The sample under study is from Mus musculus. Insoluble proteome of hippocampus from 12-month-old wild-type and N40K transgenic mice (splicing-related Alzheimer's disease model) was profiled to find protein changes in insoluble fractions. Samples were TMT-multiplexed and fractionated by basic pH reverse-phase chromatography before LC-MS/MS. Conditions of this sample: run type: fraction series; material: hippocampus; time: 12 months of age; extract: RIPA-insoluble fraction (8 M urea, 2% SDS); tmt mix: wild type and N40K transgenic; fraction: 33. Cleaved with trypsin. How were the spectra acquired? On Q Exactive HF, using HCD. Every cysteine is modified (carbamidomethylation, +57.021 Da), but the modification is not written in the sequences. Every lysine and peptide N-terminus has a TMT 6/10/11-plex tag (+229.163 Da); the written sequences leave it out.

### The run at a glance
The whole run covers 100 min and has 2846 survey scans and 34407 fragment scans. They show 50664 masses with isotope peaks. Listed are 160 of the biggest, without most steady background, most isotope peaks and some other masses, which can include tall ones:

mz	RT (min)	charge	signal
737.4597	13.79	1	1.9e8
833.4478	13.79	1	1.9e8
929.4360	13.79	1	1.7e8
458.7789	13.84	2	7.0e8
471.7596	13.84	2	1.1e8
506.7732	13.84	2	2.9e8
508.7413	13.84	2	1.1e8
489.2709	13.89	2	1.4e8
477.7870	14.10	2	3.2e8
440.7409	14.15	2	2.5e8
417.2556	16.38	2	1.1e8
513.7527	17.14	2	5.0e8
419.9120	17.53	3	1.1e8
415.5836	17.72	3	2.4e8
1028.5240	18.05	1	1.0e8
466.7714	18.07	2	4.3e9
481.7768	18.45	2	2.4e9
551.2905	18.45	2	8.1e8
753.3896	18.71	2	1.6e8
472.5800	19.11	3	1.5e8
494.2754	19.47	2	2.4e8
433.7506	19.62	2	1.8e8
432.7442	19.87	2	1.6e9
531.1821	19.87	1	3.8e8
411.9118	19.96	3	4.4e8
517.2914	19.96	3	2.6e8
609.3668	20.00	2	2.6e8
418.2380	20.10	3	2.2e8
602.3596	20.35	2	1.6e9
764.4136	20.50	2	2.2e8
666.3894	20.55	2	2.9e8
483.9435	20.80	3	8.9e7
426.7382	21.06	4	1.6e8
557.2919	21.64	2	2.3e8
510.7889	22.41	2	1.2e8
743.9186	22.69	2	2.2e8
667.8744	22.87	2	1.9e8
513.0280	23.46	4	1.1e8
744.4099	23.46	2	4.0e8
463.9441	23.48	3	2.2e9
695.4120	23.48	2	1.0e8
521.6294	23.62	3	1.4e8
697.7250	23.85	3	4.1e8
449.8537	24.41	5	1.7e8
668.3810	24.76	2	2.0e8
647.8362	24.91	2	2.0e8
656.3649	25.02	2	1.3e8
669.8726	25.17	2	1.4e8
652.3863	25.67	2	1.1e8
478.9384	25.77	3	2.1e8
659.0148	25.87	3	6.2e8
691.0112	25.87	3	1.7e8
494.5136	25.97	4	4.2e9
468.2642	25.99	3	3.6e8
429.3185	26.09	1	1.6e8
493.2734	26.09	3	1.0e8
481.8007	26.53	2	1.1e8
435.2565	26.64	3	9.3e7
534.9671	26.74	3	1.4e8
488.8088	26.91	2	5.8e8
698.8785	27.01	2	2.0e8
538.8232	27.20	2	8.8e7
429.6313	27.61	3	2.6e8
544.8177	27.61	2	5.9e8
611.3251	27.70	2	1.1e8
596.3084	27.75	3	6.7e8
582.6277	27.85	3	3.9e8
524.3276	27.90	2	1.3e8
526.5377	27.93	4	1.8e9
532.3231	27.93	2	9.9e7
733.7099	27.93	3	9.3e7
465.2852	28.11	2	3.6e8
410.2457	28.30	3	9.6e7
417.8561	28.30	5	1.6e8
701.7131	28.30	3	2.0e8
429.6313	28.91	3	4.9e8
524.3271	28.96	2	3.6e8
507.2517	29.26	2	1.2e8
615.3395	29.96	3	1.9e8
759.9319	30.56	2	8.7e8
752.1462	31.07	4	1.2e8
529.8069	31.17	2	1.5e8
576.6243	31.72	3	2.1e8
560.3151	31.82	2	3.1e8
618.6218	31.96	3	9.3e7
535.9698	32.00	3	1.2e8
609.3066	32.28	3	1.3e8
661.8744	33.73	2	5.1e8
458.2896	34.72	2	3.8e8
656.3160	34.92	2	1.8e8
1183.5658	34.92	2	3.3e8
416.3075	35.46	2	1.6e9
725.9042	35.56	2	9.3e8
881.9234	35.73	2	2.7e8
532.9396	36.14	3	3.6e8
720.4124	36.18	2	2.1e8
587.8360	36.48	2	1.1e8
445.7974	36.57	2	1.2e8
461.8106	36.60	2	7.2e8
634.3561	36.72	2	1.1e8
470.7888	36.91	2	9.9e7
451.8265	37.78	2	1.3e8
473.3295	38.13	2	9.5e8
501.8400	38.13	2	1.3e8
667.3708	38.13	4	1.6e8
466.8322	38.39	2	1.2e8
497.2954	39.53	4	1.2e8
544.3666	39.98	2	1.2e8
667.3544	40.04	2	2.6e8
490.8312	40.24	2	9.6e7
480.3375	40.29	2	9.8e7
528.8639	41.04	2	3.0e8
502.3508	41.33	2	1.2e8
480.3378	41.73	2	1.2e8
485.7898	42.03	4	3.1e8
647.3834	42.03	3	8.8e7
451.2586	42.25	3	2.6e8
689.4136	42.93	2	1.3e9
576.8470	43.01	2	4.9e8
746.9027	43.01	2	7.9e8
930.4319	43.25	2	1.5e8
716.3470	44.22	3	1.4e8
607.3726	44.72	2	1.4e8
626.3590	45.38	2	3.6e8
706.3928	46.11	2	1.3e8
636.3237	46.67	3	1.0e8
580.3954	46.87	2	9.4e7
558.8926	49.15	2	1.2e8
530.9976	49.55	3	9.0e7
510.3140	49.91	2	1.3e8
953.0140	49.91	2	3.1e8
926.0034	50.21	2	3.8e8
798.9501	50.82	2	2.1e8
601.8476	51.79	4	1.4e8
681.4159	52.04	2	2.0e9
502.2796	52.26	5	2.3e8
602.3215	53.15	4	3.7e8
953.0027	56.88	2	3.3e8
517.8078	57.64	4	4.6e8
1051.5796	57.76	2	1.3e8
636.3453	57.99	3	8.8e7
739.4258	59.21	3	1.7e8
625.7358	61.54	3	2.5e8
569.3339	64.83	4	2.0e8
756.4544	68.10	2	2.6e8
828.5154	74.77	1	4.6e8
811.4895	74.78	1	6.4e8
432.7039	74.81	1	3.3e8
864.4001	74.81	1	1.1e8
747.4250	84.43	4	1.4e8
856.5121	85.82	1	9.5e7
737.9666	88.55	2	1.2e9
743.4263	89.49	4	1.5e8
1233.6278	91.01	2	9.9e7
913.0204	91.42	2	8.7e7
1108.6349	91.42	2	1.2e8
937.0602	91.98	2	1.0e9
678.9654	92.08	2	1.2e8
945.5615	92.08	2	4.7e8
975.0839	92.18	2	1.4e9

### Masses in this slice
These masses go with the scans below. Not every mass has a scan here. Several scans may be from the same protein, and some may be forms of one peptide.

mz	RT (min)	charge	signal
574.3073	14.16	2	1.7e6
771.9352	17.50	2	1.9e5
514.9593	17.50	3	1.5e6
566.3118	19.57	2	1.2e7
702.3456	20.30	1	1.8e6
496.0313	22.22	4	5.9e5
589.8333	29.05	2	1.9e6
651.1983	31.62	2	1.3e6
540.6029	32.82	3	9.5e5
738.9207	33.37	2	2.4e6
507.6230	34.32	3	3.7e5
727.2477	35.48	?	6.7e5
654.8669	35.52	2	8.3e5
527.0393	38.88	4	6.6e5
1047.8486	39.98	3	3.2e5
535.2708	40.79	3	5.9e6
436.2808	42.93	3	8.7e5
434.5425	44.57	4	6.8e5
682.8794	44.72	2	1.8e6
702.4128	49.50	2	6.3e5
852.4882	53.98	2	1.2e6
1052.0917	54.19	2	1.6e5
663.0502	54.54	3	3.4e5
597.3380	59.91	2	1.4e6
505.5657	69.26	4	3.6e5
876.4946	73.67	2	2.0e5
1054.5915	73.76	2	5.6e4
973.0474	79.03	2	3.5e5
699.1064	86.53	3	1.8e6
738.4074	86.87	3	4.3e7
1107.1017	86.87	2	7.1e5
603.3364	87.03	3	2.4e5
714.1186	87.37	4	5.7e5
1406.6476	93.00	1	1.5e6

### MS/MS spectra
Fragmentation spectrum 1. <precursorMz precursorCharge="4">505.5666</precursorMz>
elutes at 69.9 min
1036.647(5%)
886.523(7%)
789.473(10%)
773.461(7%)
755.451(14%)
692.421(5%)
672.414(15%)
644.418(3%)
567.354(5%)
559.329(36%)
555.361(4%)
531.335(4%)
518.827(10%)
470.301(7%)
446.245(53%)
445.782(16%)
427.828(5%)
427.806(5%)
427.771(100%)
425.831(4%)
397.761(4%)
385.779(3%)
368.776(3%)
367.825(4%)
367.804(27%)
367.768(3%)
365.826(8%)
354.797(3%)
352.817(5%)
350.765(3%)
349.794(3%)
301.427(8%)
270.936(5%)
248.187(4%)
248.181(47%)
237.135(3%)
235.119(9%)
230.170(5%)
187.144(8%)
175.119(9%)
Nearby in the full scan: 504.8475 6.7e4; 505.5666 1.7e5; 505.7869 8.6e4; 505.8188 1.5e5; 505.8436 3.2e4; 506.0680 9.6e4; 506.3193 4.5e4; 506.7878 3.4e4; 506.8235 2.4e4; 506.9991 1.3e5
Peak identities: -
ID: no confident match

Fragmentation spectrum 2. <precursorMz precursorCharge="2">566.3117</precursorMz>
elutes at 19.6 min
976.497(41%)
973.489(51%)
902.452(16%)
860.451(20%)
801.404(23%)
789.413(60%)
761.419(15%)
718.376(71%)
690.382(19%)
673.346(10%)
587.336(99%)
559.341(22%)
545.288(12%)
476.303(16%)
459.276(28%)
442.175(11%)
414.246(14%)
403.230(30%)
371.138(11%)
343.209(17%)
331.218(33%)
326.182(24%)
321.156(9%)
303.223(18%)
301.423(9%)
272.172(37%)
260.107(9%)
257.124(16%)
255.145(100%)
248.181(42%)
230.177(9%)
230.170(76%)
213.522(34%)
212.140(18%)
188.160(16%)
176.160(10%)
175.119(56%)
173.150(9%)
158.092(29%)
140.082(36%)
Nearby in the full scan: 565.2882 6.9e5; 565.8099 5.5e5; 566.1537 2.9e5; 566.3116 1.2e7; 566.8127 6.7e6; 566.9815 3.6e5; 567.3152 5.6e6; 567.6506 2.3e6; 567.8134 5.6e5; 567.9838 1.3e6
Peak identities: 255.145 y2-NH3 | 587.336 b3 | 230.170 intact tag | 718.376 b4 | 789.413 b5 | 175.119 y1 | 272.172 y2 | 331.218 b1 | 158.092 y1-NH3 | 459.276 b2 | 326.182 y3-NH3 | 801.404 y7 | 559.341 a3 | 860.451 b6 | 690.382 a4 | 303.223 a1 | 343.209 y3 | 257.124 internal-QQ | 761.419 a5 | 414.246 y4 | 545.288 y5 | 673.346 y6 | 260.107 internal-QM
ID: TQQMAAPR
Confidence: very strong, 99%

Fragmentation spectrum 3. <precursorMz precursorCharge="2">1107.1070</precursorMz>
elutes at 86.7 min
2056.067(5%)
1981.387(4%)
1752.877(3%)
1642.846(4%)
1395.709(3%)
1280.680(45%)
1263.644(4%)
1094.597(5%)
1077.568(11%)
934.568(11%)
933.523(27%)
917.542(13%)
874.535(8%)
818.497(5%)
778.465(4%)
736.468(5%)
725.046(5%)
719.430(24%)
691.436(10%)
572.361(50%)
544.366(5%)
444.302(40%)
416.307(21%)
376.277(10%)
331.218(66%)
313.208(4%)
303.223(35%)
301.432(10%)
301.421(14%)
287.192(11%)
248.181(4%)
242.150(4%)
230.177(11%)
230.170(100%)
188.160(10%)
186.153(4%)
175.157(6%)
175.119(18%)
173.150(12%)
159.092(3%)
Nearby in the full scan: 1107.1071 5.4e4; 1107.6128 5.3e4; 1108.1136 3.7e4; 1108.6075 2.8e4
Peak identities: 230.170 intact tag | 331.218 b1 | 572.361 b3 | 1280.680 y9 | 444.302 b2 | 303.223 a1 | 933.523 b6 | 719.430 b4 | 416.307 a2 | 917.542 y7-NH3 | 934.568 y7 | 1077.568 y8-NH3 | 691.436 a4 | 736.468 y5 | 818.497 b5 | 1094.597 y8 | 544.366 a3 | 242.150 internal-IQ | 1263.644 y9-NH3 | 159.092 immonium W | 1752.877 y13-NH3 | 1395.709 y10
ID: TIQFVDWCPTGFKVG
Confidence: strong, 90%

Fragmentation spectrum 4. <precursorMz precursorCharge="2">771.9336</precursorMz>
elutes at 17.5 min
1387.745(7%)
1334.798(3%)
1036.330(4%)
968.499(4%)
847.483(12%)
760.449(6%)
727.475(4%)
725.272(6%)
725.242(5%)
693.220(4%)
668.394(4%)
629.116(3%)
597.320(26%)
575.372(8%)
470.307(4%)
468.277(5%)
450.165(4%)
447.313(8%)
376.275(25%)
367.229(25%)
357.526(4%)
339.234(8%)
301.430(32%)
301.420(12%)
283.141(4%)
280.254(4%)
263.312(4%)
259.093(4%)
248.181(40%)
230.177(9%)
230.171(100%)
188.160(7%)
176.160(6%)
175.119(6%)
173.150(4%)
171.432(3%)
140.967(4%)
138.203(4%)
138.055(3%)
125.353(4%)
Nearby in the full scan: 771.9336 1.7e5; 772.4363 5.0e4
Peak identities: 230.171 intact tag | 597.320 b3 | 367.229 b1 | 376.275 y1 | 847.483 y6 | 447.313 y2 | 339.234 a1 | 575.372 y3 | 760.449 y5 | 468.277 b2 | 968.499 b7
ID: HTEVSGQQAK
Confidence: very strong, 99%

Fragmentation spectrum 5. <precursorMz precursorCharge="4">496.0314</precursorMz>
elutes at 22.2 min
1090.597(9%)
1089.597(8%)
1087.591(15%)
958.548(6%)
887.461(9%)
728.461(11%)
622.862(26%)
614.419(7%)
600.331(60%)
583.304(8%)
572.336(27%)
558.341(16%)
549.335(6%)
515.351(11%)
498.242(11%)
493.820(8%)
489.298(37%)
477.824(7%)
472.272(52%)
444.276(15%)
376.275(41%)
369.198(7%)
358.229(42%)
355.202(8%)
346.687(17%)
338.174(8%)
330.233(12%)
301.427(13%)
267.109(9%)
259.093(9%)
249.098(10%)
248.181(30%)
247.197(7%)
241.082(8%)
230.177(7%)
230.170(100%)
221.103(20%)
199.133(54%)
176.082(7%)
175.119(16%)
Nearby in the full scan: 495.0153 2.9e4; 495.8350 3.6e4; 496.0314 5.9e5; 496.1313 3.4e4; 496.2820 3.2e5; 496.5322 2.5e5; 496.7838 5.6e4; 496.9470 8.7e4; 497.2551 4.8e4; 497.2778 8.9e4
Peak identities: 230.170 intact tag | 600.331 b3 | 472.272 b2 | 358.229 b1 | 376.275 y1 | 572.336 a3 | 622.862 y8++ | 558.341 y7++ | 444.276 a2 | 330.233 a1 | 515.351 y2-NH3 | 498.242 b6++ | 728.461 y4-NH3 | 249.098 internal-HE-H2O | 259.093 internal-EE | 267.109 internal-HE | 493.820 y6++ | 583.304 b3-NH3 | 241.082 internal-EE-H2O | 369.198 b4++ | 614.419 y3-NH3 | 549.335 y7-H2O++
ID: QNQHEELQNVRK
Confidence: very strong, 99%

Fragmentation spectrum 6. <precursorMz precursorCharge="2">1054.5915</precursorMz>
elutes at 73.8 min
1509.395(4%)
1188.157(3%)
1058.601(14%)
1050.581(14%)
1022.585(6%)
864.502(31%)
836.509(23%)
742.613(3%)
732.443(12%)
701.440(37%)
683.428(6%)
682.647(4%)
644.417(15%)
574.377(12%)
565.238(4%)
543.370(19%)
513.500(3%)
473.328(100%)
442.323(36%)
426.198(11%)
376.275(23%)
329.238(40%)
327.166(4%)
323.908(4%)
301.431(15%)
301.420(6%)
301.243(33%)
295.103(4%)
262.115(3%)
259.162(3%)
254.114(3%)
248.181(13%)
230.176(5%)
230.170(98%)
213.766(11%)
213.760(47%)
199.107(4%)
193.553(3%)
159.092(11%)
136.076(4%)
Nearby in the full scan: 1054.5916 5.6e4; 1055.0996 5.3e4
Peak identities: 473.328 y2 | 230.170 intact tag | 329.238 b1 | 701.440 b5 | 442.323 b2 | 301.243 a1 | 864.502 b6 | 376.275 y1 | 836.509 a6 | 543.370 b3 | 644.417 b4 | 1058.601 y8 | 1050.581 b7 | 574.377 y3 | 732.443 y5 | 159.092 immonium W | 1022.585 a7 | 683.428 b5-H2O | 327.166 internal-PTQ | 136.076 immonium Y | 199.107 internal-PT
ID: VLTTGYWPTQSATPK
Confidence: very strong, 99%

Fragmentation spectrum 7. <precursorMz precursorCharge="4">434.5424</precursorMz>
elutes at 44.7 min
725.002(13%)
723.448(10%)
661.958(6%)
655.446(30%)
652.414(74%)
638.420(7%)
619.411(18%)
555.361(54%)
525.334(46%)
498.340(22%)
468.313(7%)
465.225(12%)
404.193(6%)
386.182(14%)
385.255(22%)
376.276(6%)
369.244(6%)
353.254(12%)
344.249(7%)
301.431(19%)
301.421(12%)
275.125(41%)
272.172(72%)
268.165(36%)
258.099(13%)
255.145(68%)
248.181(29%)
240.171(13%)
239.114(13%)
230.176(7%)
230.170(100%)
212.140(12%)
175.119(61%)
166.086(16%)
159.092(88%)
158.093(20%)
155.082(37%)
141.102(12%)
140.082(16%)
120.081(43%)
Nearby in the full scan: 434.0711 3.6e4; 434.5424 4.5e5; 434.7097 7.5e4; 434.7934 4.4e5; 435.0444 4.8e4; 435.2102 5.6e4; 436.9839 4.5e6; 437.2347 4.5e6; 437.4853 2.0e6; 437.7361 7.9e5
Peak identities: 230.170 intact tag | 652.414 y6 | 272.172 y2 | 255.145 y2-NH3 | 175.119 y1 | 555.361 y5 | 525.334 b3-NH3 | 155.082 internal-PG | 268.165 internal-PGI | 655.446 b4 | 498.340 y4 | 385.255 y3 | 158.093 y1-NH3 | 619.411 b8++ | 723.448 y7 | 638.420 b4-NH3 | 468.313 b2-NH3
ID: RVGLKAPGIIPR
Confidence: very strong, 99%

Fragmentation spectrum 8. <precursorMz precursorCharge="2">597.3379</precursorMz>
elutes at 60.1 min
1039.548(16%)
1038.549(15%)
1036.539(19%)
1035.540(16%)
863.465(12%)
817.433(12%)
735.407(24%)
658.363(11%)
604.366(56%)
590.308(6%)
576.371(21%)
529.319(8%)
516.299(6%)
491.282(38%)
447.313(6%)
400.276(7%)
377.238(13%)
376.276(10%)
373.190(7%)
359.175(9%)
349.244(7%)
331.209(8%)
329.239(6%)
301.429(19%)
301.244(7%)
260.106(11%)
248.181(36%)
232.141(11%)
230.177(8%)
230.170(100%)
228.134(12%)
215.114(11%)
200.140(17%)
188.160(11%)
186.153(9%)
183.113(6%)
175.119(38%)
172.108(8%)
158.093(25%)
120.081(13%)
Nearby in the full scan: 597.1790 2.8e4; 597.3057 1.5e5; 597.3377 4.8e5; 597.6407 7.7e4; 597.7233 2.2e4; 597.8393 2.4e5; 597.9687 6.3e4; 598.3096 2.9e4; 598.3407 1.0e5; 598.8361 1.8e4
Peak identities: 230.170 intact tag | 604.366 b3 | 491.282 b2 | 175.119 y1 | 158.093 y1-NH3 | 735.407 b4 | 576.371 a3 | 200.140 internal-NL-CO | 120.081 immonium F | 377.238 b1 | 817.433 y7 | 863.465 b5 | 228.134 internal-NL | 260.106 internal-MQ | 215.114 y2-NH3 | 232.141 y2 | 359.175 internal-NLM | 331.209 y3 | 349.244 a1 | 373.190 internal-LMQ | 590.308 y5
ID: FNLMQVGR
Confidence: very strong, 99%

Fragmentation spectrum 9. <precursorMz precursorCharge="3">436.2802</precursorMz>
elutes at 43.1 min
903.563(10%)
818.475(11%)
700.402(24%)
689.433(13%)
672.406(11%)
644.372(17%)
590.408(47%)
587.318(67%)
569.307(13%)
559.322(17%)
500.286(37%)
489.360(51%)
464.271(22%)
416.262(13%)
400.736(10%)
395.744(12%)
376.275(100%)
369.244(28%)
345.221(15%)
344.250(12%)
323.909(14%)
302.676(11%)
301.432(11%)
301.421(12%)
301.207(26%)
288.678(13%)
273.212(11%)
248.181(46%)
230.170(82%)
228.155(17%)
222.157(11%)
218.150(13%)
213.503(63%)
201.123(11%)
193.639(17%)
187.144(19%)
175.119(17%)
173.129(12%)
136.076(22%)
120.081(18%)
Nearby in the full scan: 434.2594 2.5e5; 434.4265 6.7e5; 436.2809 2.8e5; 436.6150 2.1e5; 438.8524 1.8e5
Peak identities: 376.275 y1 | 230.170 intact tag | 587.318 b3-NH3 | 489.360 y2 | 590.408 y3 | 500.286 b2-NH3 | 700.402 b4-NH3 | 193.639 b1++ | 302.676 b3++ | 818.475 b5 | 400.736 b5-H2O++
ID: RMSLTLK
Confidence: strong, 85%
Competing matches: something unlisted [very weak, 15%]

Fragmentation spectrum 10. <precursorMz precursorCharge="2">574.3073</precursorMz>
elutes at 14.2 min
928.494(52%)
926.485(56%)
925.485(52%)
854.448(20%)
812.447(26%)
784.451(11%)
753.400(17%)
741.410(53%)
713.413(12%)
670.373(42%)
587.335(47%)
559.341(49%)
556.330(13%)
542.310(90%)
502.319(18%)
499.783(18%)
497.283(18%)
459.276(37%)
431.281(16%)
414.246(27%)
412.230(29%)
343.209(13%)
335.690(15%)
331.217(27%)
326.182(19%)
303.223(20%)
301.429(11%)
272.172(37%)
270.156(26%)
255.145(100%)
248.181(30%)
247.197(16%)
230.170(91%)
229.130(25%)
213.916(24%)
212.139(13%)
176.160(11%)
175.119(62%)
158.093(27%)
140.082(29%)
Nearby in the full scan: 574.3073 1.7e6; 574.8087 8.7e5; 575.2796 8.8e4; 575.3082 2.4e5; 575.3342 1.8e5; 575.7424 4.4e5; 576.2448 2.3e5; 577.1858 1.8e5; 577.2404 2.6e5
Compared with scan 2, this peptide measures about 15.99 Da heavier. The peaks in common include scan 2's b1, b2, b3, y1, y2, y3 and y4.
Peak identities: 255.145 y2-NH3 | 230.170 intact tag | 542.310 p-CH4SO++ | 175.119 y1 | 741.410 b5-CH4SO | 559.341 a3 | 587.335 b3 | 670.373 b4-CH4SO | 272.172 y2 | 459.276 b2 | 414.246 y4 | 331.217 b1 | 158.093 y1-NH3 | 812.447 b6-CH4SO | 303.223 a1 | 326.182 y3-NH3 | 497.283 y5-CH4SO | 753.400 y7-CH4SO | 431.281 a2 | 343.209 y3
ID: TQQM[Oxidation]AAPR
Confidence: very strong, 99%

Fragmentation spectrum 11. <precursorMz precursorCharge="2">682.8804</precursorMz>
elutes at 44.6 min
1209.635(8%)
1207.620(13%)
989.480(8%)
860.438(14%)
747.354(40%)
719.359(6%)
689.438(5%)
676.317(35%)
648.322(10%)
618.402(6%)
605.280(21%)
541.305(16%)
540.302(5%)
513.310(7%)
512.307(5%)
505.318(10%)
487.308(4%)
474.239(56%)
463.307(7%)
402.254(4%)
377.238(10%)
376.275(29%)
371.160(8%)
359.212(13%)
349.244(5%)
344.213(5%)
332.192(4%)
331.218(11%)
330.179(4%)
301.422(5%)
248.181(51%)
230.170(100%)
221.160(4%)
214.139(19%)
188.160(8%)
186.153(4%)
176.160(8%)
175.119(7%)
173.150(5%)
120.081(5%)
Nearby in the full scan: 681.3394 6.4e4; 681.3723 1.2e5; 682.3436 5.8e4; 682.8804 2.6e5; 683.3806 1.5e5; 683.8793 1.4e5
Peak identities: 230.170 intact tag | 474.239 b2 | 747.354 b5 | 676.317 b4 | 376.275 y1 | 605.280 b3 | 860.438 b6 | 359.212 b1 | 331.218 a1 | 505.318 y2 | 648.322 a4 | 989.480 b7 | 719.359 a5 | 618.402 y3 | 689.438 y4 | 487.308 y2-H2O
ID: EDMAALEK
Confidence: very strong, 99%

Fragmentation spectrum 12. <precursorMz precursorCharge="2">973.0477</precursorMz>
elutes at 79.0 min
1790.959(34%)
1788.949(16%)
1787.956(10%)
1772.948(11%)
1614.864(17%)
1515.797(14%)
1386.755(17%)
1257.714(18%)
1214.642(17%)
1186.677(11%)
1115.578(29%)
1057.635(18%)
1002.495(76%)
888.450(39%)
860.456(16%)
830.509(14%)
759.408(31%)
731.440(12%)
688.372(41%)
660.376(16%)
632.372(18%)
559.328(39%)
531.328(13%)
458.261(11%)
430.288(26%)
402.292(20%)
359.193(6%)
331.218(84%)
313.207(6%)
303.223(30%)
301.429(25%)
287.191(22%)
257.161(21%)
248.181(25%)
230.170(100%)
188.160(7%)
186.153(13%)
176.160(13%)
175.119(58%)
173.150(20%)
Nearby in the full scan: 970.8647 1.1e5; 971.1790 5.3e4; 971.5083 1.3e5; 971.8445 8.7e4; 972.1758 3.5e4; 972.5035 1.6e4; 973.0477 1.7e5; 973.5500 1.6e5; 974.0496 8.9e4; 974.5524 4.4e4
Peak identities: 230.170 intact tag | 331.218 b1 | 1002.495 b7 | 175.119 y1 | 688.372 b4 | 559.328 b3 | 888.450 b6 | 759.408 b5 | 303.223 a1 | 1115.578 b8 | 430.288 b2 | 257.161 y2-NH3 | 402.292 a2 | 1257.714 y12 | 632.372 y6 | 1057.635 y10 | 1386.755 y13 | 1614.864 y15 | 1214.642 b9 | 860.456 a6 | 660.376 a4 | 1515.797 b12 | 830.509 y8 | 531.328 y5 | 731.440 y7 | 1186.677 y11 | 359.193 internal-VTTG
ID: TVEEAENIVVTTGVVR
Confidence: very strong, 99%

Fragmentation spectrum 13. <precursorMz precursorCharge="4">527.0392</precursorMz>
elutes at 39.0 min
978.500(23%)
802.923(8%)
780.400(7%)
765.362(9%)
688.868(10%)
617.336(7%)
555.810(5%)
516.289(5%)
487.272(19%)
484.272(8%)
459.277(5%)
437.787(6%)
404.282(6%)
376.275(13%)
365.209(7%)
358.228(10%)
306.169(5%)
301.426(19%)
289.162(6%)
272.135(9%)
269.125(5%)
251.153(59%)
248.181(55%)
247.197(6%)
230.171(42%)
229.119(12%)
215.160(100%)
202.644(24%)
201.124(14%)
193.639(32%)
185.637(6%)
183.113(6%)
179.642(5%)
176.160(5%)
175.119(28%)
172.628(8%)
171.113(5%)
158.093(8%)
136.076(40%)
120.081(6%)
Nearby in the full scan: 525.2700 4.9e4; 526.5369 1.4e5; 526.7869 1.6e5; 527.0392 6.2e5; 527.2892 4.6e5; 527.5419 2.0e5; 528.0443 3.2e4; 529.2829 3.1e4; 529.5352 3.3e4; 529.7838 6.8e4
Peak identities: 251.153 b2++ | 230.171 intact tag | 136.076 immonium Y | 193.639 b1++ | 175.119 y1 | 978.500 y8 | 201.124 internal-N[Deamidated]L-CO | 229.119 internal-N[Deamidated]L | 688.868 y11++ | 272.135 y2-NH3 | 802.923 y13++ | 484.272 b2-NH3 | 158.093 y1-NH3 | 365.209 b4++ | 780.400 y6 | 617.336 y5 | 289.162 y2 | 555.810 b7-NH3++ | 516.289 y4
ID: RN[Deamidated]LDIERPTYTNLNR
Confidence: very strong, 99%

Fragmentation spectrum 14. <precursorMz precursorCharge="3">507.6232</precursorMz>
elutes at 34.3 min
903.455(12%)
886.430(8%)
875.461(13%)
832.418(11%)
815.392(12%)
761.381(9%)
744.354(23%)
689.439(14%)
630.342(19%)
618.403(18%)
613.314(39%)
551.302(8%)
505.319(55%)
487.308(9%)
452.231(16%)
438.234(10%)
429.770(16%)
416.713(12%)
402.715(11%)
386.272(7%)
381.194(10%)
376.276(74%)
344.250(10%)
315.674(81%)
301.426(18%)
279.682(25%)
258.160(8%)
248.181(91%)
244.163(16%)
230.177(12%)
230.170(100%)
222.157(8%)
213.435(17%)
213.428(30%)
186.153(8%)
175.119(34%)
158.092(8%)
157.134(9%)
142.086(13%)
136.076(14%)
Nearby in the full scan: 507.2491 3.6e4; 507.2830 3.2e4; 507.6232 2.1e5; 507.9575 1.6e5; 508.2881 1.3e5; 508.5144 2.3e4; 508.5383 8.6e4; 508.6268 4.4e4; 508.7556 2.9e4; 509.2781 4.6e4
Against scan 11, the neutral mass is about 156.10 Da heavier. Shared peaks include that scan's y1, y2, y3 and y4. Moved by the same mass: scan 11's b2 to 630.342 (b3 here), b3 to 761.381 (b4 here), b4 to 832.418 (b5 here), b5 to 903.455 (b6 here).
Peak identities: 230.170 intact tag | 315.674 b3++ | 376.276 y1 | 505.319 y2 | 613.314 b3-NH3 | 744.354 b4-NH3 | 630.342 b3 | 618.403 y3 | 452.231 b6++ | 689.439 y4 | 875.461 a6 | 903.455 b6 | 416.713 b5++ | 815.392 b5-NH3 | 832.418 b5 | 381.194 b4++ | 487.308 y2-H2O | 761.381 b4 | 886.430 b6-NH3 | 258.160 b2++ | 386.272 b1
ID: REDMAALEK
Confidence: very strong, 99%

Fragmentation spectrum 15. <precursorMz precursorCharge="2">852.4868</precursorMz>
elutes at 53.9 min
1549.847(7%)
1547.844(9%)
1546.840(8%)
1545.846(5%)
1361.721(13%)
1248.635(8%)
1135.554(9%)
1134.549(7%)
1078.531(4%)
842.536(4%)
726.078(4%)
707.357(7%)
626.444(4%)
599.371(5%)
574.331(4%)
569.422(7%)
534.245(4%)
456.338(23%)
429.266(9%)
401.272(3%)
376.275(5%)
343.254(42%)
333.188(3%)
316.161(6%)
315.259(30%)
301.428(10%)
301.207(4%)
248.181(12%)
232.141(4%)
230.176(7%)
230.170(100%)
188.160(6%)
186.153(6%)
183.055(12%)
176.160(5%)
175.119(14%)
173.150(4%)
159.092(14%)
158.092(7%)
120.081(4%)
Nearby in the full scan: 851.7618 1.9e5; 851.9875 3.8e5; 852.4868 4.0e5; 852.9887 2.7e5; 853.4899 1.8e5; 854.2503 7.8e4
Peak identities: 230.170 intact tag | 343.254 b1 | 315.259 a1 | 456.338 b2 | 175.119 y1 | 1135.554 y13 13C | 1134.549 y13 | 158.092 y1-NH3 | 569.422 b3 | 316.161 y3-NH3 | 626.444 b4 | 232.141 y2 | 574.331 y6 | 333.188 y3
ID: ILLGSGASSNAGLTGR selected as M+1
Confidence: moderate, 75%
Competing matches: ILLGSGASSN[Deamidated]AGLTGR [very weak, 10%]; something unlisted [very weak, 15%]
The 1 Da shift has two readings: isotope or deamidation.

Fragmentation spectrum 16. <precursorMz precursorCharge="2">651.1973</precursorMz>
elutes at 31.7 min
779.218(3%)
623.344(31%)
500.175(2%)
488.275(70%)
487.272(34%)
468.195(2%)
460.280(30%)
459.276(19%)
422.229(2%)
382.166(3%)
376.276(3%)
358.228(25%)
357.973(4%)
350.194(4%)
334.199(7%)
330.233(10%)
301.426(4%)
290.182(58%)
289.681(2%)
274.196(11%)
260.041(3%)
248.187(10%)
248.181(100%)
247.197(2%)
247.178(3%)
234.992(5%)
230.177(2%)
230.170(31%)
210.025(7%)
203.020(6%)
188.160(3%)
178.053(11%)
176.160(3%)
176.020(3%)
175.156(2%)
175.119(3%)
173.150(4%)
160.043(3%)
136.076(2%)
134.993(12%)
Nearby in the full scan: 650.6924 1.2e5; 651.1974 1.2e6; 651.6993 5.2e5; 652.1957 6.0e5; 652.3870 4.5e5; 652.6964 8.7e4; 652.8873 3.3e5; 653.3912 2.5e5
Peak identities: -
ID: none found

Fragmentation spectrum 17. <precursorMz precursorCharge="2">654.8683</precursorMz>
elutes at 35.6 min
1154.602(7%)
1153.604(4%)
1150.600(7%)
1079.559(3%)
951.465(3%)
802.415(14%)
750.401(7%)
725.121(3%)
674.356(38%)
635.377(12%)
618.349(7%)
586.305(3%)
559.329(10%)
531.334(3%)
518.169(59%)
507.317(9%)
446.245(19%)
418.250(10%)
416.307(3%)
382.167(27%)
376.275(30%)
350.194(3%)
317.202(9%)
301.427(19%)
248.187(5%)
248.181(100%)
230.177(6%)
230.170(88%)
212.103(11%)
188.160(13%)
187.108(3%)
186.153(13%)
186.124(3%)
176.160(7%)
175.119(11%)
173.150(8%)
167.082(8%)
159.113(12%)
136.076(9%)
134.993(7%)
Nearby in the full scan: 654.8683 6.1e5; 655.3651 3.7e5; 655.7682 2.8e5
Peak identities: 230.170 intact tag | 674.356 b4 | 376.275 y1 | 446.245 b2 | 802.415 b5 | 635.377 y3 | 559.329 b3 | 418.250 a2 | 317.202 b1 | 507.317 y2 | 618.349 y3-NH3 | 750.401 y4 | 531.334 a3
ID: SELDQMK
Confidence: very strong, 99%

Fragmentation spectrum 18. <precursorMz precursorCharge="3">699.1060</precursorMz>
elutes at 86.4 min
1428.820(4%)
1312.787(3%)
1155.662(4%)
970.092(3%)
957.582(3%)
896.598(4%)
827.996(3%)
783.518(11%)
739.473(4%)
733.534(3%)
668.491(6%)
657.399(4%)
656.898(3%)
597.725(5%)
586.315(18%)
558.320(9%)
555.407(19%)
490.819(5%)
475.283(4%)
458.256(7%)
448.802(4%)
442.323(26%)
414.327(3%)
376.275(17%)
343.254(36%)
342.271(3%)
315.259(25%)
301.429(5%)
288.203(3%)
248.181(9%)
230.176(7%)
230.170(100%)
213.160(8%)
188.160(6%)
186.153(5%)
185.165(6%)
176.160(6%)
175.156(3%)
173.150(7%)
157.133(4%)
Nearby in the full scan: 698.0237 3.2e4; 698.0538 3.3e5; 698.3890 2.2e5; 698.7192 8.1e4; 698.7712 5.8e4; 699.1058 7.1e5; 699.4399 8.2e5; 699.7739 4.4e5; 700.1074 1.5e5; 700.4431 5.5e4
Peak identities: 230.170 intact tag | 343.254 b1 | 442.323 b2 | 315.259 a1 | 555.407 b3 | 376.275 y1 | 783.518 b5 | 213.160 internal-VL | 668.491 b4 | 185.165 internal-VL-CO | 448.802 y3++ | 896.598 y3 | 657.399 y7++ 13C | 414.327 a2 | 733.534 y2 | 957.582 b7 | 656.898 y7++ | 1312.787 y7
ID: IVLLDSSLEYKK
Confidence: very strong, 99%

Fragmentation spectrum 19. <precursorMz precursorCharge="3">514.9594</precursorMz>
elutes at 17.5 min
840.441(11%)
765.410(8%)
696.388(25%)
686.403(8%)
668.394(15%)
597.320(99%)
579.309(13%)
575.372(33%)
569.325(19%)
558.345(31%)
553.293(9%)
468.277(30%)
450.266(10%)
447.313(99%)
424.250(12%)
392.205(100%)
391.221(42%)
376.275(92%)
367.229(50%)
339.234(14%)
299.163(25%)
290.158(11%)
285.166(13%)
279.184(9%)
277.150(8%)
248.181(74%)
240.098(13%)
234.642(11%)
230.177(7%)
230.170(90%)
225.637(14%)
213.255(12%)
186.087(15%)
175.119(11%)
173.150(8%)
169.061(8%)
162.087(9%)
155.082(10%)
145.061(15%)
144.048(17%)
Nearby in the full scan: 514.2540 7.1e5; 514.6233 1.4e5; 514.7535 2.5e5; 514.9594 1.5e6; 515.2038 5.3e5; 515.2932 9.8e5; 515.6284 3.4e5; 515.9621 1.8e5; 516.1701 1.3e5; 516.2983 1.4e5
The same neutral mass as scan 4, at another charge and at about the same time. The peaks in common include scan 4's b1, b2, b3, y1, y2 and y3.
Peak identities: 447.313 y2 | 597.320 b3 | 376.275 y1 | 230.170 intact tag | 367.229 b1 | 575.372 y3 | 558.345 y3-NH3 | 468.277 b2 | 299.163 b3++ | 696.388 b4 | 569.325 a3 | 145.061 internal-SG | 668.394 a4 | 186.087 internal-GQ | 225.637 b2-H2O++ | 339.234 a1 | 579.309 b3-H2O | 424.250 y6++ | 290.158 b3-H2O++ | 840.441 b6 | 234.642 b2++ | 450.266 b2-H2O | 686.403 y4-NH3 | 765.410 b5-H2O
ID: HTEVSGQQAK
Confidence: very strong, 99%

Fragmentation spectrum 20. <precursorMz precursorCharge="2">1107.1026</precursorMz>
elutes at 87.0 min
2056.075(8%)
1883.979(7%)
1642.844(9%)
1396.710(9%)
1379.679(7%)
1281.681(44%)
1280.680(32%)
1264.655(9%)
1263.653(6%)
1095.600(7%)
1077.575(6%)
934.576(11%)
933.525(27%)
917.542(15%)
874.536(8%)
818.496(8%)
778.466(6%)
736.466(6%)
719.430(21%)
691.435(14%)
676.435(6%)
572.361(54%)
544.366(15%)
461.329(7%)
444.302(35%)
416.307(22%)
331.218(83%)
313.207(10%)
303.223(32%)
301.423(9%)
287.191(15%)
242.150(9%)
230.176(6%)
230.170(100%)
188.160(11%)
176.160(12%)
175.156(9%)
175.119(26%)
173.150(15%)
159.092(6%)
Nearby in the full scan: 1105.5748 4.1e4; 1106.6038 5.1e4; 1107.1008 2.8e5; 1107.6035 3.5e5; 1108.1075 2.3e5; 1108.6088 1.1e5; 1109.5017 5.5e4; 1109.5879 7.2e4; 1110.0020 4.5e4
The same precursor as scan 3 and at about the same time. Recurring here: scan 3's b1, b2, b3, b4, b5 and b6.
Peak identities: 230.170 intact tag | 331.218 b1 | 572.361 b3 | 444.302 b2 | 303.223 a1 | 933.525 b6 | 416.307 a2 | 719.430 b4 | 544.366 a3 | 691.435 a4 | 242.150 internal-IQ | 818.496 b5 | 159.092 immonium W
ID: TIQFVDWCPTGFKVG
Confidence: very strong, 99%

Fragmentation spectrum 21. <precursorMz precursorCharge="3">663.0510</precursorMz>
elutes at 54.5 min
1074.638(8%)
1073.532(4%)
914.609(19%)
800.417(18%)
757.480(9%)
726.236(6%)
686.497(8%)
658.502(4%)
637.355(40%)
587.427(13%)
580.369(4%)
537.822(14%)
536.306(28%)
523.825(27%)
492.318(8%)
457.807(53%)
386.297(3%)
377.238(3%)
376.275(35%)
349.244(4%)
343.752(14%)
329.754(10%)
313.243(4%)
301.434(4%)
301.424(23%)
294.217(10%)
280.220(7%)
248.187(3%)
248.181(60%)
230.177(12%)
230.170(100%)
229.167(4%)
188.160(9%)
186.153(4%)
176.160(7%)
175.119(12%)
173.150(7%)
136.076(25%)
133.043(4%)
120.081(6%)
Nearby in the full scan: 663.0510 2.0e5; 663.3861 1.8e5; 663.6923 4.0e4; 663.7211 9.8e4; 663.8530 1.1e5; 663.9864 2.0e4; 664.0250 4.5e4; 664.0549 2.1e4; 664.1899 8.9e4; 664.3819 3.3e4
Peak identities: 230.170 intact tag | 457.807 b4++ | 637.355 y3 | 376.275 y1 | 536.306 y2 | 136.076 immonium Y | 914.609 b4 | 800.417 y4 | 343.752 b2++ | 537.822 b5++ | 587.427 b1 | 294.217 b1++ | 1074.638 b5 | 686.497 b2 | 133.043 immonium C(cam) | 1073.532 y6 | 658.502 a2
ID: KVIDCLYTCK
Confidence: very strong, 99%

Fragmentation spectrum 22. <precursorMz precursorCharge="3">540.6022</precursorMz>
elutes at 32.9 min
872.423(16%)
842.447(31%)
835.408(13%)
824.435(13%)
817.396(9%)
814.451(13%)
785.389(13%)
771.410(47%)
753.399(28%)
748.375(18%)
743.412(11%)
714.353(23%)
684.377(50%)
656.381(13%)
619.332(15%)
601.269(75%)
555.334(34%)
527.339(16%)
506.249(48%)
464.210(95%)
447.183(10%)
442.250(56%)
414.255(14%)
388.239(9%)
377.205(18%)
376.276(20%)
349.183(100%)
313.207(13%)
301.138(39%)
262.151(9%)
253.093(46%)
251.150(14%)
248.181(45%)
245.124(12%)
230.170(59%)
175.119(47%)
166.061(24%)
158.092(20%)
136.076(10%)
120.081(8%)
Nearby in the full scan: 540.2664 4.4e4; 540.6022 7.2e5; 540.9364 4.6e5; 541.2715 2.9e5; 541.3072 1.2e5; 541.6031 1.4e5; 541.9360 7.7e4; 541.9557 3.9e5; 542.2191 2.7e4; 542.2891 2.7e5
Peak identities: 349.183 y3 | 464.210 y4 | 601.269 y5 | 230.170 intact tag | 442.250 b2-CH4SO | 684.377 b4-CH4SO | 506.249 b2 | 771.410 b5-CH4SO | 175.119 y1 | 253.093 internal-HD | 301.138 y5++ | 555.334 b3-CH4SO | 842.447 b6-CH4SO | 714.353 y6 | 158.092 y1-NH3 | 377.205 b1 | 748.375 b4 | 872.423 y8 | 619.332 b3 | 251.150 internal-LH | 785.389 y7 | 835.408 b5 | 245.124 y2-NH3 | 447.183 y4-NH3 | 262.151 y2 | 817.396 b5-H2O
ID: M[Oxidation]ELESALHDSSR
Confidence: very strong, 99%

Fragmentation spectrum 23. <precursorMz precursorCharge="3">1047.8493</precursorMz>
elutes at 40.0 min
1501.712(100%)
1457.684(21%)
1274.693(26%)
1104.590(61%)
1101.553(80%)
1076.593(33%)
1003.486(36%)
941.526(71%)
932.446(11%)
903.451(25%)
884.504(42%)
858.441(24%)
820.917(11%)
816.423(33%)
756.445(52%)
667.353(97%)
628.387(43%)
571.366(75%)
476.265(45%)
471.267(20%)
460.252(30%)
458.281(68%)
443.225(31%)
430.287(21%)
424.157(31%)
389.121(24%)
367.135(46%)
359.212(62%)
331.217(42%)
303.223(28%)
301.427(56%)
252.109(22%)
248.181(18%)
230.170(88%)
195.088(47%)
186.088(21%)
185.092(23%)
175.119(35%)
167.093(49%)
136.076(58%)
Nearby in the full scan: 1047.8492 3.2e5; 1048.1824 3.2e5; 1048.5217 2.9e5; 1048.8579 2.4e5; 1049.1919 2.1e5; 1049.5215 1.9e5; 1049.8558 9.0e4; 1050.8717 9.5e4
Peak identities: 1501.712 y15 | 230.170 intact tag | 1101.553 y11 | 571.366 b3 | 941.526 b7 | 458.281 b2 | 359.212 b1 | 1104.590 b8 | 136.076 immonium Y | 756.445 b5 | 167.093 internal-GH-CO | 195.088 internal-GH | 367.135 internal-HGGD | 628.387 b4 | 884.504 b6 | 331.217 a1 | 175.119 y1 | 1076.593 a8 | 816.423 y8 | 443.225 y4-NH3 | 460.252 y4 | 1274.693 b10 | 903.451 y9 | 185.092 internal-PS | 252.109 internal-GHG | 430.287 a2 | 186.088 internal-GQ | 820.917 b14++
ID: EVLGQQGYIGHGGDPSSEPTSPASTPSTR
Confidence: very strong, 99%

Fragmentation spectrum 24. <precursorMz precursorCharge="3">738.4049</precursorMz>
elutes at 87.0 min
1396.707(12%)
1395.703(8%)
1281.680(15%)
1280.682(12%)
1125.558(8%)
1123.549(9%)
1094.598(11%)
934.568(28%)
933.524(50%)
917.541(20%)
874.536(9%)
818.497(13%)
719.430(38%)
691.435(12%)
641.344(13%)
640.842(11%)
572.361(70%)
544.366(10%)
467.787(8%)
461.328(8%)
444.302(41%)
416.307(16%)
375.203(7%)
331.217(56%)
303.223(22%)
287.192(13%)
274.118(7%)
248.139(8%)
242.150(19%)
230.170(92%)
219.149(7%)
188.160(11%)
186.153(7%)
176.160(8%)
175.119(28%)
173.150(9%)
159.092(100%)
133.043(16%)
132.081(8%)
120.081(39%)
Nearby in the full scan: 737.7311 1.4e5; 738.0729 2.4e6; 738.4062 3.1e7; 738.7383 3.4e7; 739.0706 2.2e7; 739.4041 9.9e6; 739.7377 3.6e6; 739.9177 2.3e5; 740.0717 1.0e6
The same neutral mass as scan 20, in a different charge state and at about the same time. The peaks in common include that scan's b1, b2, b3, b4, b5 and b6.
Peak identities: 159.092 immonium W | 230.170 intact tag | 572.361 b3 | 331.217 b1 | 933.524 b6 | 444.302 b2 | 120.081 immonium F | 719.430 b4 | 934.568 y7 | 303.223 a1 | 917.541 y7-NH3 | 242.150 internal-IQ | 133.043 immonium C(cam) | 416.307 a2 | 1281.680 y9 13C | 641.344 y9++ 13C | 818.497 b5 | 1396.707 y10 13C | 1280.682 y9 | 691.435 a4 | 1094.598 y8 | 640.842 y9++ | 544.366 a3 | 467.787 y7++ | 1395.703 y10 | 375.203 internal-QFV
ID: TIQFVDWCPTGFKVG
Confidence: very strong, 99%

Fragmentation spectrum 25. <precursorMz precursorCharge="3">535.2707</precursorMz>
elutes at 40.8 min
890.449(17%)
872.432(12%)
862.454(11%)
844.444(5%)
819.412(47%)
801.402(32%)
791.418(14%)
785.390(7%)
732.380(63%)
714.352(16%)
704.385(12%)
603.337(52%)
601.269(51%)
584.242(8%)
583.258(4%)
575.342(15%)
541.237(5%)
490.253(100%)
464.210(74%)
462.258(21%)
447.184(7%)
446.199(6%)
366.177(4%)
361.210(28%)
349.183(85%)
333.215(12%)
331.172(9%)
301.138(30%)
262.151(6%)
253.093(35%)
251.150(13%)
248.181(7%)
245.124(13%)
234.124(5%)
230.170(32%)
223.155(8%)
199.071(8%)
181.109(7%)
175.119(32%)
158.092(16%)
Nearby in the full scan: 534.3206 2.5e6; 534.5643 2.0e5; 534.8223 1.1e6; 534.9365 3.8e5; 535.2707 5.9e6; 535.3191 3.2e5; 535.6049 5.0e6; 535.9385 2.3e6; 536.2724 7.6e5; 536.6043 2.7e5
Compared with scan 22, the neutral mass is about 15.99 Da lighter. The peaks in common include that scan's y1, y2, y3, y4, y5, y5++, y6 and y7. Moved by the same mass: scan 22's b1 to 361.210, b2 to 490.253, b3 to 603.337, b4 to 732.380, b5 to 819.412.
Peak identities: 490.253 b2 | 349.183 y3 | 464.210 y4 | 732.380 b4 | 603.337 b3 | 601.269 y5 | 819.412 b5 | 253.093 internal-HD | 230.170 intact tag | 801.402 b5-H2O | 175.119 y1 | 301.138 y5++ | 361.210 b1 | 462.258 a2 | 890.449 b6 | 714.352 y6 | 158.092 y1-NH3 | 575.342 a3 | 791.418 a5 | 245.124 y2-NH3 | 251.150 internal-LH | 704.385 a4 | 333.215 a1 | 862.454 a6 | 331.172 y3-H2O | 584.242 y5-NH3 | 223.155 internal-LH-CO | 447.184 y4-NH3 | 785.390 y7 | 446.199 y4-H2O | 262.151 y2 | 583.258 y5-H2O | 366.177 internal-LHD
ID: MELESALHDSSR
Confidence: very strong, 99%

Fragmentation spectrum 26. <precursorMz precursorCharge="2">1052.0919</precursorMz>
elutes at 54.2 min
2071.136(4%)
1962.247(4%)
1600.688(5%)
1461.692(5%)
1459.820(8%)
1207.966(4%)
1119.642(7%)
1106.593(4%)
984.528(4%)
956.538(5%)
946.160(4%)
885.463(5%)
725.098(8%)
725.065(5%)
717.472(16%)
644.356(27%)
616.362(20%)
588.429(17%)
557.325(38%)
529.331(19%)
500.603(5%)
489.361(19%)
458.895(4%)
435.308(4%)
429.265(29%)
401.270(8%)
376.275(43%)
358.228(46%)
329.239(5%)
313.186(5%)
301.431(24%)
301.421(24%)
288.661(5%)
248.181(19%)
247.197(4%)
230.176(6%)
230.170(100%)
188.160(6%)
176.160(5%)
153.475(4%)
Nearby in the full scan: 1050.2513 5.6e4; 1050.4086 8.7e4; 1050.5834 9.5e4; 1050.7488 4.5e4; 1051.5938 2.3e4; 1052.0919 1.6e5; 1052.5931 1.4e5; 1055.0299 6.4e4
Peak identities: 230.170 intact tag | 358.228 b1 | 376.275 y1 | 557.325 b3 | 429.265 b2 | 644.356 b4 | 616.362 a4 | 529.331 a3 | 489.361 y2 | 588.429 y3 | 717.472 y4 | 401.270 a2 | 1459.820 y12 | 1119.642 y8 | 956.538 a8 | 885.463 b7 | 984.528 b8
ID: QAQSPSGVSSEVEVLK
Confidence: very strong, 99%

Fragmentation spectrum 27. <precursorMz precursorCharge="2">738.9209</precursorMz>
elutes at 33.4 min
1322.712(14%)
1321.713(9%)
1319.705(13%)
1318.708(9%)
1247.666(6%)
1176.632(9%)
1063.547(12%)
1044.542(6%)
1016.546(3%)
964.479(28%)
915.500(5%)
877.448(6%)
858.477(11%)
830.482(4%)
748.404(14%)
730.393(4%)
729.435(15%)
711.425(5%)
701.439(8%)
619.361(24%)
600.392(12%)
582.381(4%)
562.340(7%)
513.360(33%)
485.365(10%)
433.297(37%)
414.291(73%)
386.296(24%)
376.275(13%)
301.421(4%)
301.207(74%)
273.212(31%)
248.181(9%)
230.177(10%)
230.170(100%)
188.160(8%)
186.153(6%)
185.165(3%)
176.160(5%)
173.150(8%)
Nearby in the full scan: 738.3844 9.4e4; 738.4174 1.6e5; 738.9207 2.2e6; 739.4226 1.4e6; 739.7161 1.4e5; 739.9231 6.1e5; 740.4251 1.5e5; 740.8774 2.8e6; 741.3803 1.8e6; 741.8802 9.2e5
Peak identities: 230.170 intact tag | 301.207 b1 | 414.291 b2 | 433.297 y2 | 513.360 b3 | 273.212 a1 | 964.479 y7 | 386.296 a2 | 619.361 y4 | 729.435 b5 | 748.404 y5 | 376.275 y1 | 1063.547 y8 | 600.392 b4 | 858.477 b6 | 485.365 a3 | 1176.632 y9 | 701.439 a5 | 562.340 y3 | 877.448 y6 | 1044.542 b8 | 711.425 b5-H2O | 915.500 b7 | 830.482 a6 | 582.381 b4-H2O | 1016.546 a8
ID: ALVSEEGEGK
Confidence: very strong, 99%

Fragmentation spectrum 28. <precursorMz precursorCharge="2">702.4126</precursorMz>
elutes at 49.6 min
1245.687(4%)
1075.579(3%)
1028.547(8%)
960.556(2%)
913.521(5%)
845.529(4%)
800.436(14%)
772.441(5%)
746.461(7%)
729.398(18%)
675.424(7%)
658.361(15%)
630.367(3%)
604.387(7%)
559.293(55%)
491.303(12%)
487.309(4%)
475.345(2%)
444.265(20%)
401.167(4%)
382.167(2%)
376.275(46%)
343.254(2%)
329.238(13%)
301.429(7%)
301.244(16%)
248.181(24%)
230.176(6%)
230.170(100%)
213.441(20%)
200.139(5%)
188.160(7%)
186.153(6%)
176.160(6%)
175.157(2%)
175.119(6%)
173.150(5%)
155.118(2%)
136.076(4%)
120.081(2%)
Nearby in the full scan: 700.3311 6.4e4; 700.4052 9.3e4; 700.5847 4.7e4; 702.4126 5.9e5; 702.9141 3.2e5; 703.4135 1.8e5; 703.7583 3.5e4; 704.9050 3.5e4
Peak identities: 230.170 intact tag | 559.293 b3 | 376.275 y1 | 444.265 b2 | 729.398 b5 | 301.244 a1 | 658.361 b4 | 800.436 b6 | 329.238 b1 | 491.303 y2 | 1028.547 b8 | 604.387 y3 | 746.461 y5 | 675.424 y4 | 772.441 a6 | 913.521 b7 | 845.529 y6 | 401.167 internal-DDVA | 630.367 a4 | 1075.579 y8 | 960.556 y7
ID: VDDVAALDK
Confidence: very strong, 99%

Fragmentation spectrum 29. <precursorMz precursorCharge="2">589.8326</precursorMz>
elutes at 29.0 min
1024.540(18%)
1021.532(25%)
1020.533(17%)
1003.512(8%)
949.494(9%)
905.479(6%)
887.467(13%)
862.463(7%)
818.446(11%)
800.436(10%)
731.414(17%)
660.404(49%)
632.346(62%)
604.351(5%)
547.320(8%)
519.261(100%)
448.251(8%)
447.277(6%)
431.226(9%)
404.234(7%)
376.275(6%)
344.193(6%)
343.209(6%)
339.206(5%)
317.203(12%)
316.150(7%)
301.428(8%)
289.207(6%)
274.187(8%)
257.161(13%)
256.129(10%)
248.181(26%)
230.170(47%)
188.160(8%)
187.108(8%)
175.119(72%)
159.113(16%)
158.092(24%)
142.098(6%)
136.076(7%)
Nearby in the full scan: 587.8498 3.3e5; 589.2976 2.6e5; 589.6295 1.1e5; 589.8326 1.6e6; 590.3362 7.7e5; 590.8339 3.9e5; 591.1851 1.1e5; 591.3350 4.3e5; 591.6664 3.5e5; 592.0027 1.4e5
Peak identities: 519.261 b3 | 175.119 y1 | 632.346 b4 | 660.404 y6 | 230.170 intact tag | 158.092 y1-NH3 | 731.414 b5 | 159.113 internal-VS-CO | 887.467 b7-H2O | 257.161 y2-NH3 | 317.203 b1 | 818.446 b6 | 800.436 b6-H2O | 431.226 y4-NH3 | 547.320 y5 | 448.251 y4 | 274.187 y2 | 187.108 internal-VS | 404.234 b2 | 316.150 internal-SDI | 862.463 y8 | 905.479 b7 | 289.207 a1 | 344.193 y3-NH3 | 343.209 y3-H2O | 604.351 a4
ID: SSDIVSSVR
Confidence: very strong, 99%

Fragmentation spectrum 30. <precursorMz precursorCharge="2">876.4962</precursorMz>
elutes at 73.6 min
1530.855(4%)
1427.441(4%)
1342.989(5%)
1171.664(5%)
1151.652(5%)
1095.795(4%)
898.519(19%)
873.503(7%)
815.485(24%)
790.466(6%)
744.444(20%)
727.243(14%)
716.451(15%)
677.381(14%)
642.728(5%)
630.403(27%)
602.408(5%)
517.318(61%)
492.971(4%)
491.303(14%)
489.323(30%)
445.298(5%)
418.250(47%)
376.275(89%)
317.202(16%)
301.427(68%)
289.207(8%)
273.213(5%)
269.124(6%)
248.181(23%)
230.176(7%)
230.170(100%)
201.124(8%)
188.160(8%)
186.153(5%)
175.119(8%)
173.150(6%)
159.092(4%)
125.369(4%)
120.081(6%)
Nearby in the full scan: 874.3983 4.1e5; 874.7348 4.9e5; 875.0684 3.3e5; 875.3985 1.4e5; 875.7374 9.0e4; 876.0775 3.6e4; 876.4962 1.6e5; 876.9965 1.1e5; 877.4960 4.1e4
Peak identities: 230.170 intact tag | 376.275 y1 | 517.318 b3 | 418.250 b2 | 489.323 a3 | 630.403 b4 | 815.485 b6 | 744.444 b5 | 898.519 b7-CH4SO | 317.202 b1 | 716.451 a5 | 677.381 y3 | 491.303 y2 | 289.207 a1 | 201.124 internal-TV | 873.503 y5-CH4SO | 790.466 y4 | 602.408 a4 | 1171.664 y8-CH4SO | 159.092 immonium W
ID: STVINAM[Oxidation]LWDK
Confidence: very strong, 99%

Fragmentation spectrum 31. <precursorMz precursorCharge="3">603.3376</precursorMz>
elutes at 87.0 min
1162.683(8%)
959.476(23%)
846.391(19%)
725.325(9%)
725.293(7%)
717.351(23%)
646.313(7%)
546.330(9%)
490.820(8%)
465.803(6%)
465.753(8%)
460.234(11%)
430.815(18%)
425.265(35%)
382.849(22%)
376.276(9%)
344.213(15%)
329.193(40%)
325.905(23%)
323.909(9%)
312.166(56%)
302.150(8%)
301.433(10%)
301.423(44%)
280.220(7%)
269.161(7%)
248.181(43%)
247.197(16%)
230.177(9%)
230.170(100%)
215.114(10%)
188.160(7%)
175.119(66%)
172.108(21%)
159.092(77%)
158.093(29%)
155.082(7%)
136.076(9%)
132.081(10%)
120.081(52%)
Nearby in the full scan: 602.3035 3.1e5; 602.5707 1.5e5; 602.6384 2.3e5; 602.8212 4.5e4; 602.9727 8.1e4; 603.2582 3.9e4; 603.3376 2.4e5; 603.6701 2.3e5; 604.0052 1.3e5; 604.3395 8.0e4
Peak identities: 230.170 intact tag | 159.092 immonium W | 175.119 y1 | 312.166 y3-NH3 | 120.081 immonium F | 329.193 y3 | 425.265 b3++ | 158.093 y1-NH3 | 717.351 y6 | 959.476 y8 | 846.391 y7 | 460.234 y4 | 215.114 y2-NH3 | 546.330 b5++ | 1162.683 b6 | 646.313 y5 | 155.082 internal-PG
ID: KFDIEAWMPGR
Confidence: very strong, 99%

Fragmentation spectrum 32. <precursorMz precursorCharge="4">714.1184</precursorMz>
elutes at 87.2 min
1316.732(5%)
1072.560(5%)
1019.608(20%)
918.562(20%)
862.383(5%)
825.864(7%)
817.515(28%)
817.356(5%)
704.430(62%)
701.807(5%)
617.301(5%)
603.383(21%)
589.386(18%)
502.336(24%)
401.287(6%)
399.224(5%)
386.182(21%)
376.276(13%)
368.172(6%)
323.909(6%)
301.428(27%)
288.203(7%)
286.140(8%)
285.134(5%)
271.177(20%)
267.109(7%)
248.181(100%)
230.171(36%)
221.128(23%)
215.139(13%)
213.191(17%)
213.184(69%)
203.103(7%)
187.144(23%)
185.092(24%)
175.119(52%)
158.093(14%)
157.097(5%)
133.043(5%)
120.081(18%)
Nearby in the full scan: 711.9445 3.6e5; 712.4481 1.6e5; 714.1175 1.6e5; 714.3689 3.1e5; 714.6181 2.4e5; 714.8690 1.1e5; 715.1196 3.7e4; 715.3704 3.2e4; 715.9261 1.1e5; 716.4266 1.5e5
Peak identities: 704.430 y6 | 175.119 y1 | 230.171 intact tag | 817.515 y7 | 502.336 y4 | 185.092 internal-TT-H2O | 187.144 internal-TL-CO | 603.383 y5 | 1019.608 y9 | 918.562 y8 | 271.177 y2-NH3 | 120.081 immonium F | 158.093 y1-NH3 | 215.139 internal-TL | 825.864 b12++ | 267.109 internal-HE | 288.203 y2 | 203.103 internal-TT | 401.287 y3 | 133.043 immonium C(cam) | 285.134 internal-FH | 1072.560 b7 | 817.356 b12-NH3++
ID: TFHETLNCCGSNALTTLTTTILR
Confidence: very strong, 99%

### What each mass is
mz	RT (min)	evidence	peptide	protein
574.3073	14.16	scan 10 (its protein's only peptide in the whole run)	TQQM[Oxidation]AAPR	Cdc40 (rests on one peptide)
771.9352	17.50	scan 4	HTEVSGQQAK	Trim46
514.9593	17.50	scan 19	HTEVSGQQAK	Trim46
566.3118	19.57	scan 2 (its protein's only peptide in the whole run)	TQQMAAPR	Cdc40 (rests on one peptide)
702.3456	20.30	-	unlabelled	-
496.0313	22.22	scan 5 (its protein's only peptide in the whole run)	QNQHEELQNVRK	Atl2 (rests on one peptide)
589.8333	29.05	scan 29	SSDIVSSVR	Gapvd1
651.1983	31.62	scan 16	unlabelled	-
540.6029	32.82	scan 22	M[Oxidation]ELESALHDSSR	Gpc1
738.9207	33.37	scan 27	ALVSEEGEGK	Cul3
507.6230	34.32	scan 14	REDMAALEK	Tuba1a (or a close relative)
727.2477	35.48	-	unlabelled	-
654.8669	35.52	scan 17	SELDQMK	Ppfia2
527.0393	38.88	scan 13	RN[Deamidated]LDIERPTYTNLNR	Tuba1a (or a close relative)
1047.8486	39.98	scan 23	EVLGQQGYIGHGGDPSSEPTSPASTPSTR	Trim46
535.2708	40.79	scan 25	MELESALHDSSR	Gpc1
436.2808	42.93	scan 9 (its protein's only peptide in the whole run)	RMSLTLK	Brinp1 (rests on one peptide)
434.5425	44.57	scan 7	RVGLKAPGIIPR	Atp5f1a
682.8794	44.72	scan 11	EDMAALEK	Tuba1a (or a close relative)
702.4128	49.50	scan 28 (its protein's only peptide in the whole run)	VDDVAALDK	Pygl (rests on one peptide)
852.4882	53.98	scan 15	ILLGSGASSNAGLTGR selected as M+1 (uncertain)	Trim46
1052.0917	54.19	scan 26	QAQSPSGVSSEVEVLK	Ppfia2
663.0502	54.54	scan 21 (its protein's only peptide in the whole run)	KVIDCLYTCK	Clstn1 (rests on one peptide)
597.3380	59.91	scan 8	FNLMQVGR	Gapvd1
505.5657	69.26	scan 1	unlabelled	-
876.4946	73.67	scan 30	STVINAM[Oxidation]LWDK	Mfn2
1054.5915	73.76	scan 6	VLTTGYWPTQSATPK	Cul3
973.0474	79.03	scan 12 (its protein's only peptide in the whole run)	TVEEAENIVVTTGVVR	Sncg (rests on one peptide)
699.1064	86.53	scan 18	IVLLDSSLEYKK	Cct3
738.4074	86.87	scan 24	TIQFVDWCPTGFKVG	Tuba1a (or a close relative)
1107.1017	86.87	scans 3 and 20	TIQFVDWCPTGFKVG	Tuba1a (or a close relative)
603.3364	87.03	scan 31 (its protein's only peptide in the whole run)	KFDIEAWMPGR	Sars2 (rests on one peptide)
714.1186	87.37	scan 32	TFHETLNCCGSNALTTLTTTILR	Cd81
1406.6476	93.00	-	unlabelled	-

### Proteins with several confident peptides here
- Scans 3, 11, 13, 14, 20 and 24: 4 peptides of Tubulin alpha-1A chain (Tuba1a, P68369). These scans cover residues 215-229, 340-354 and 422-430 of its 451 residues. Each could also come from a close relative.
- Scans 4, 15, 19 and 23: 3 peptides of Tripartite motif-containing protein 46 (Trim46, Q7TNM2). These scans cover residues 59-87, 301-310 and 661-676 of its 759 residues.
- Scans 6 and 27: 2 peptides of Cullin-3 (Cul3, Q9JLV5). These scans cover residues 327-336 and 507-521 of its 768 residues.
- Scans 8 and 29: 2 peptides of GTPase-activating protein and VPS9 domain-containing protein 1 (Gapvd1, Q6PAR5). These scans cover residues 339-346 and 902-910 of its 1458 residues.
- Scans 17 and 26: 2 peptides of Liprin-alpha-2 (Ppfia2, Q8BSS9). These scans cover residues 160-175 and 527-533 of its 1257 residues.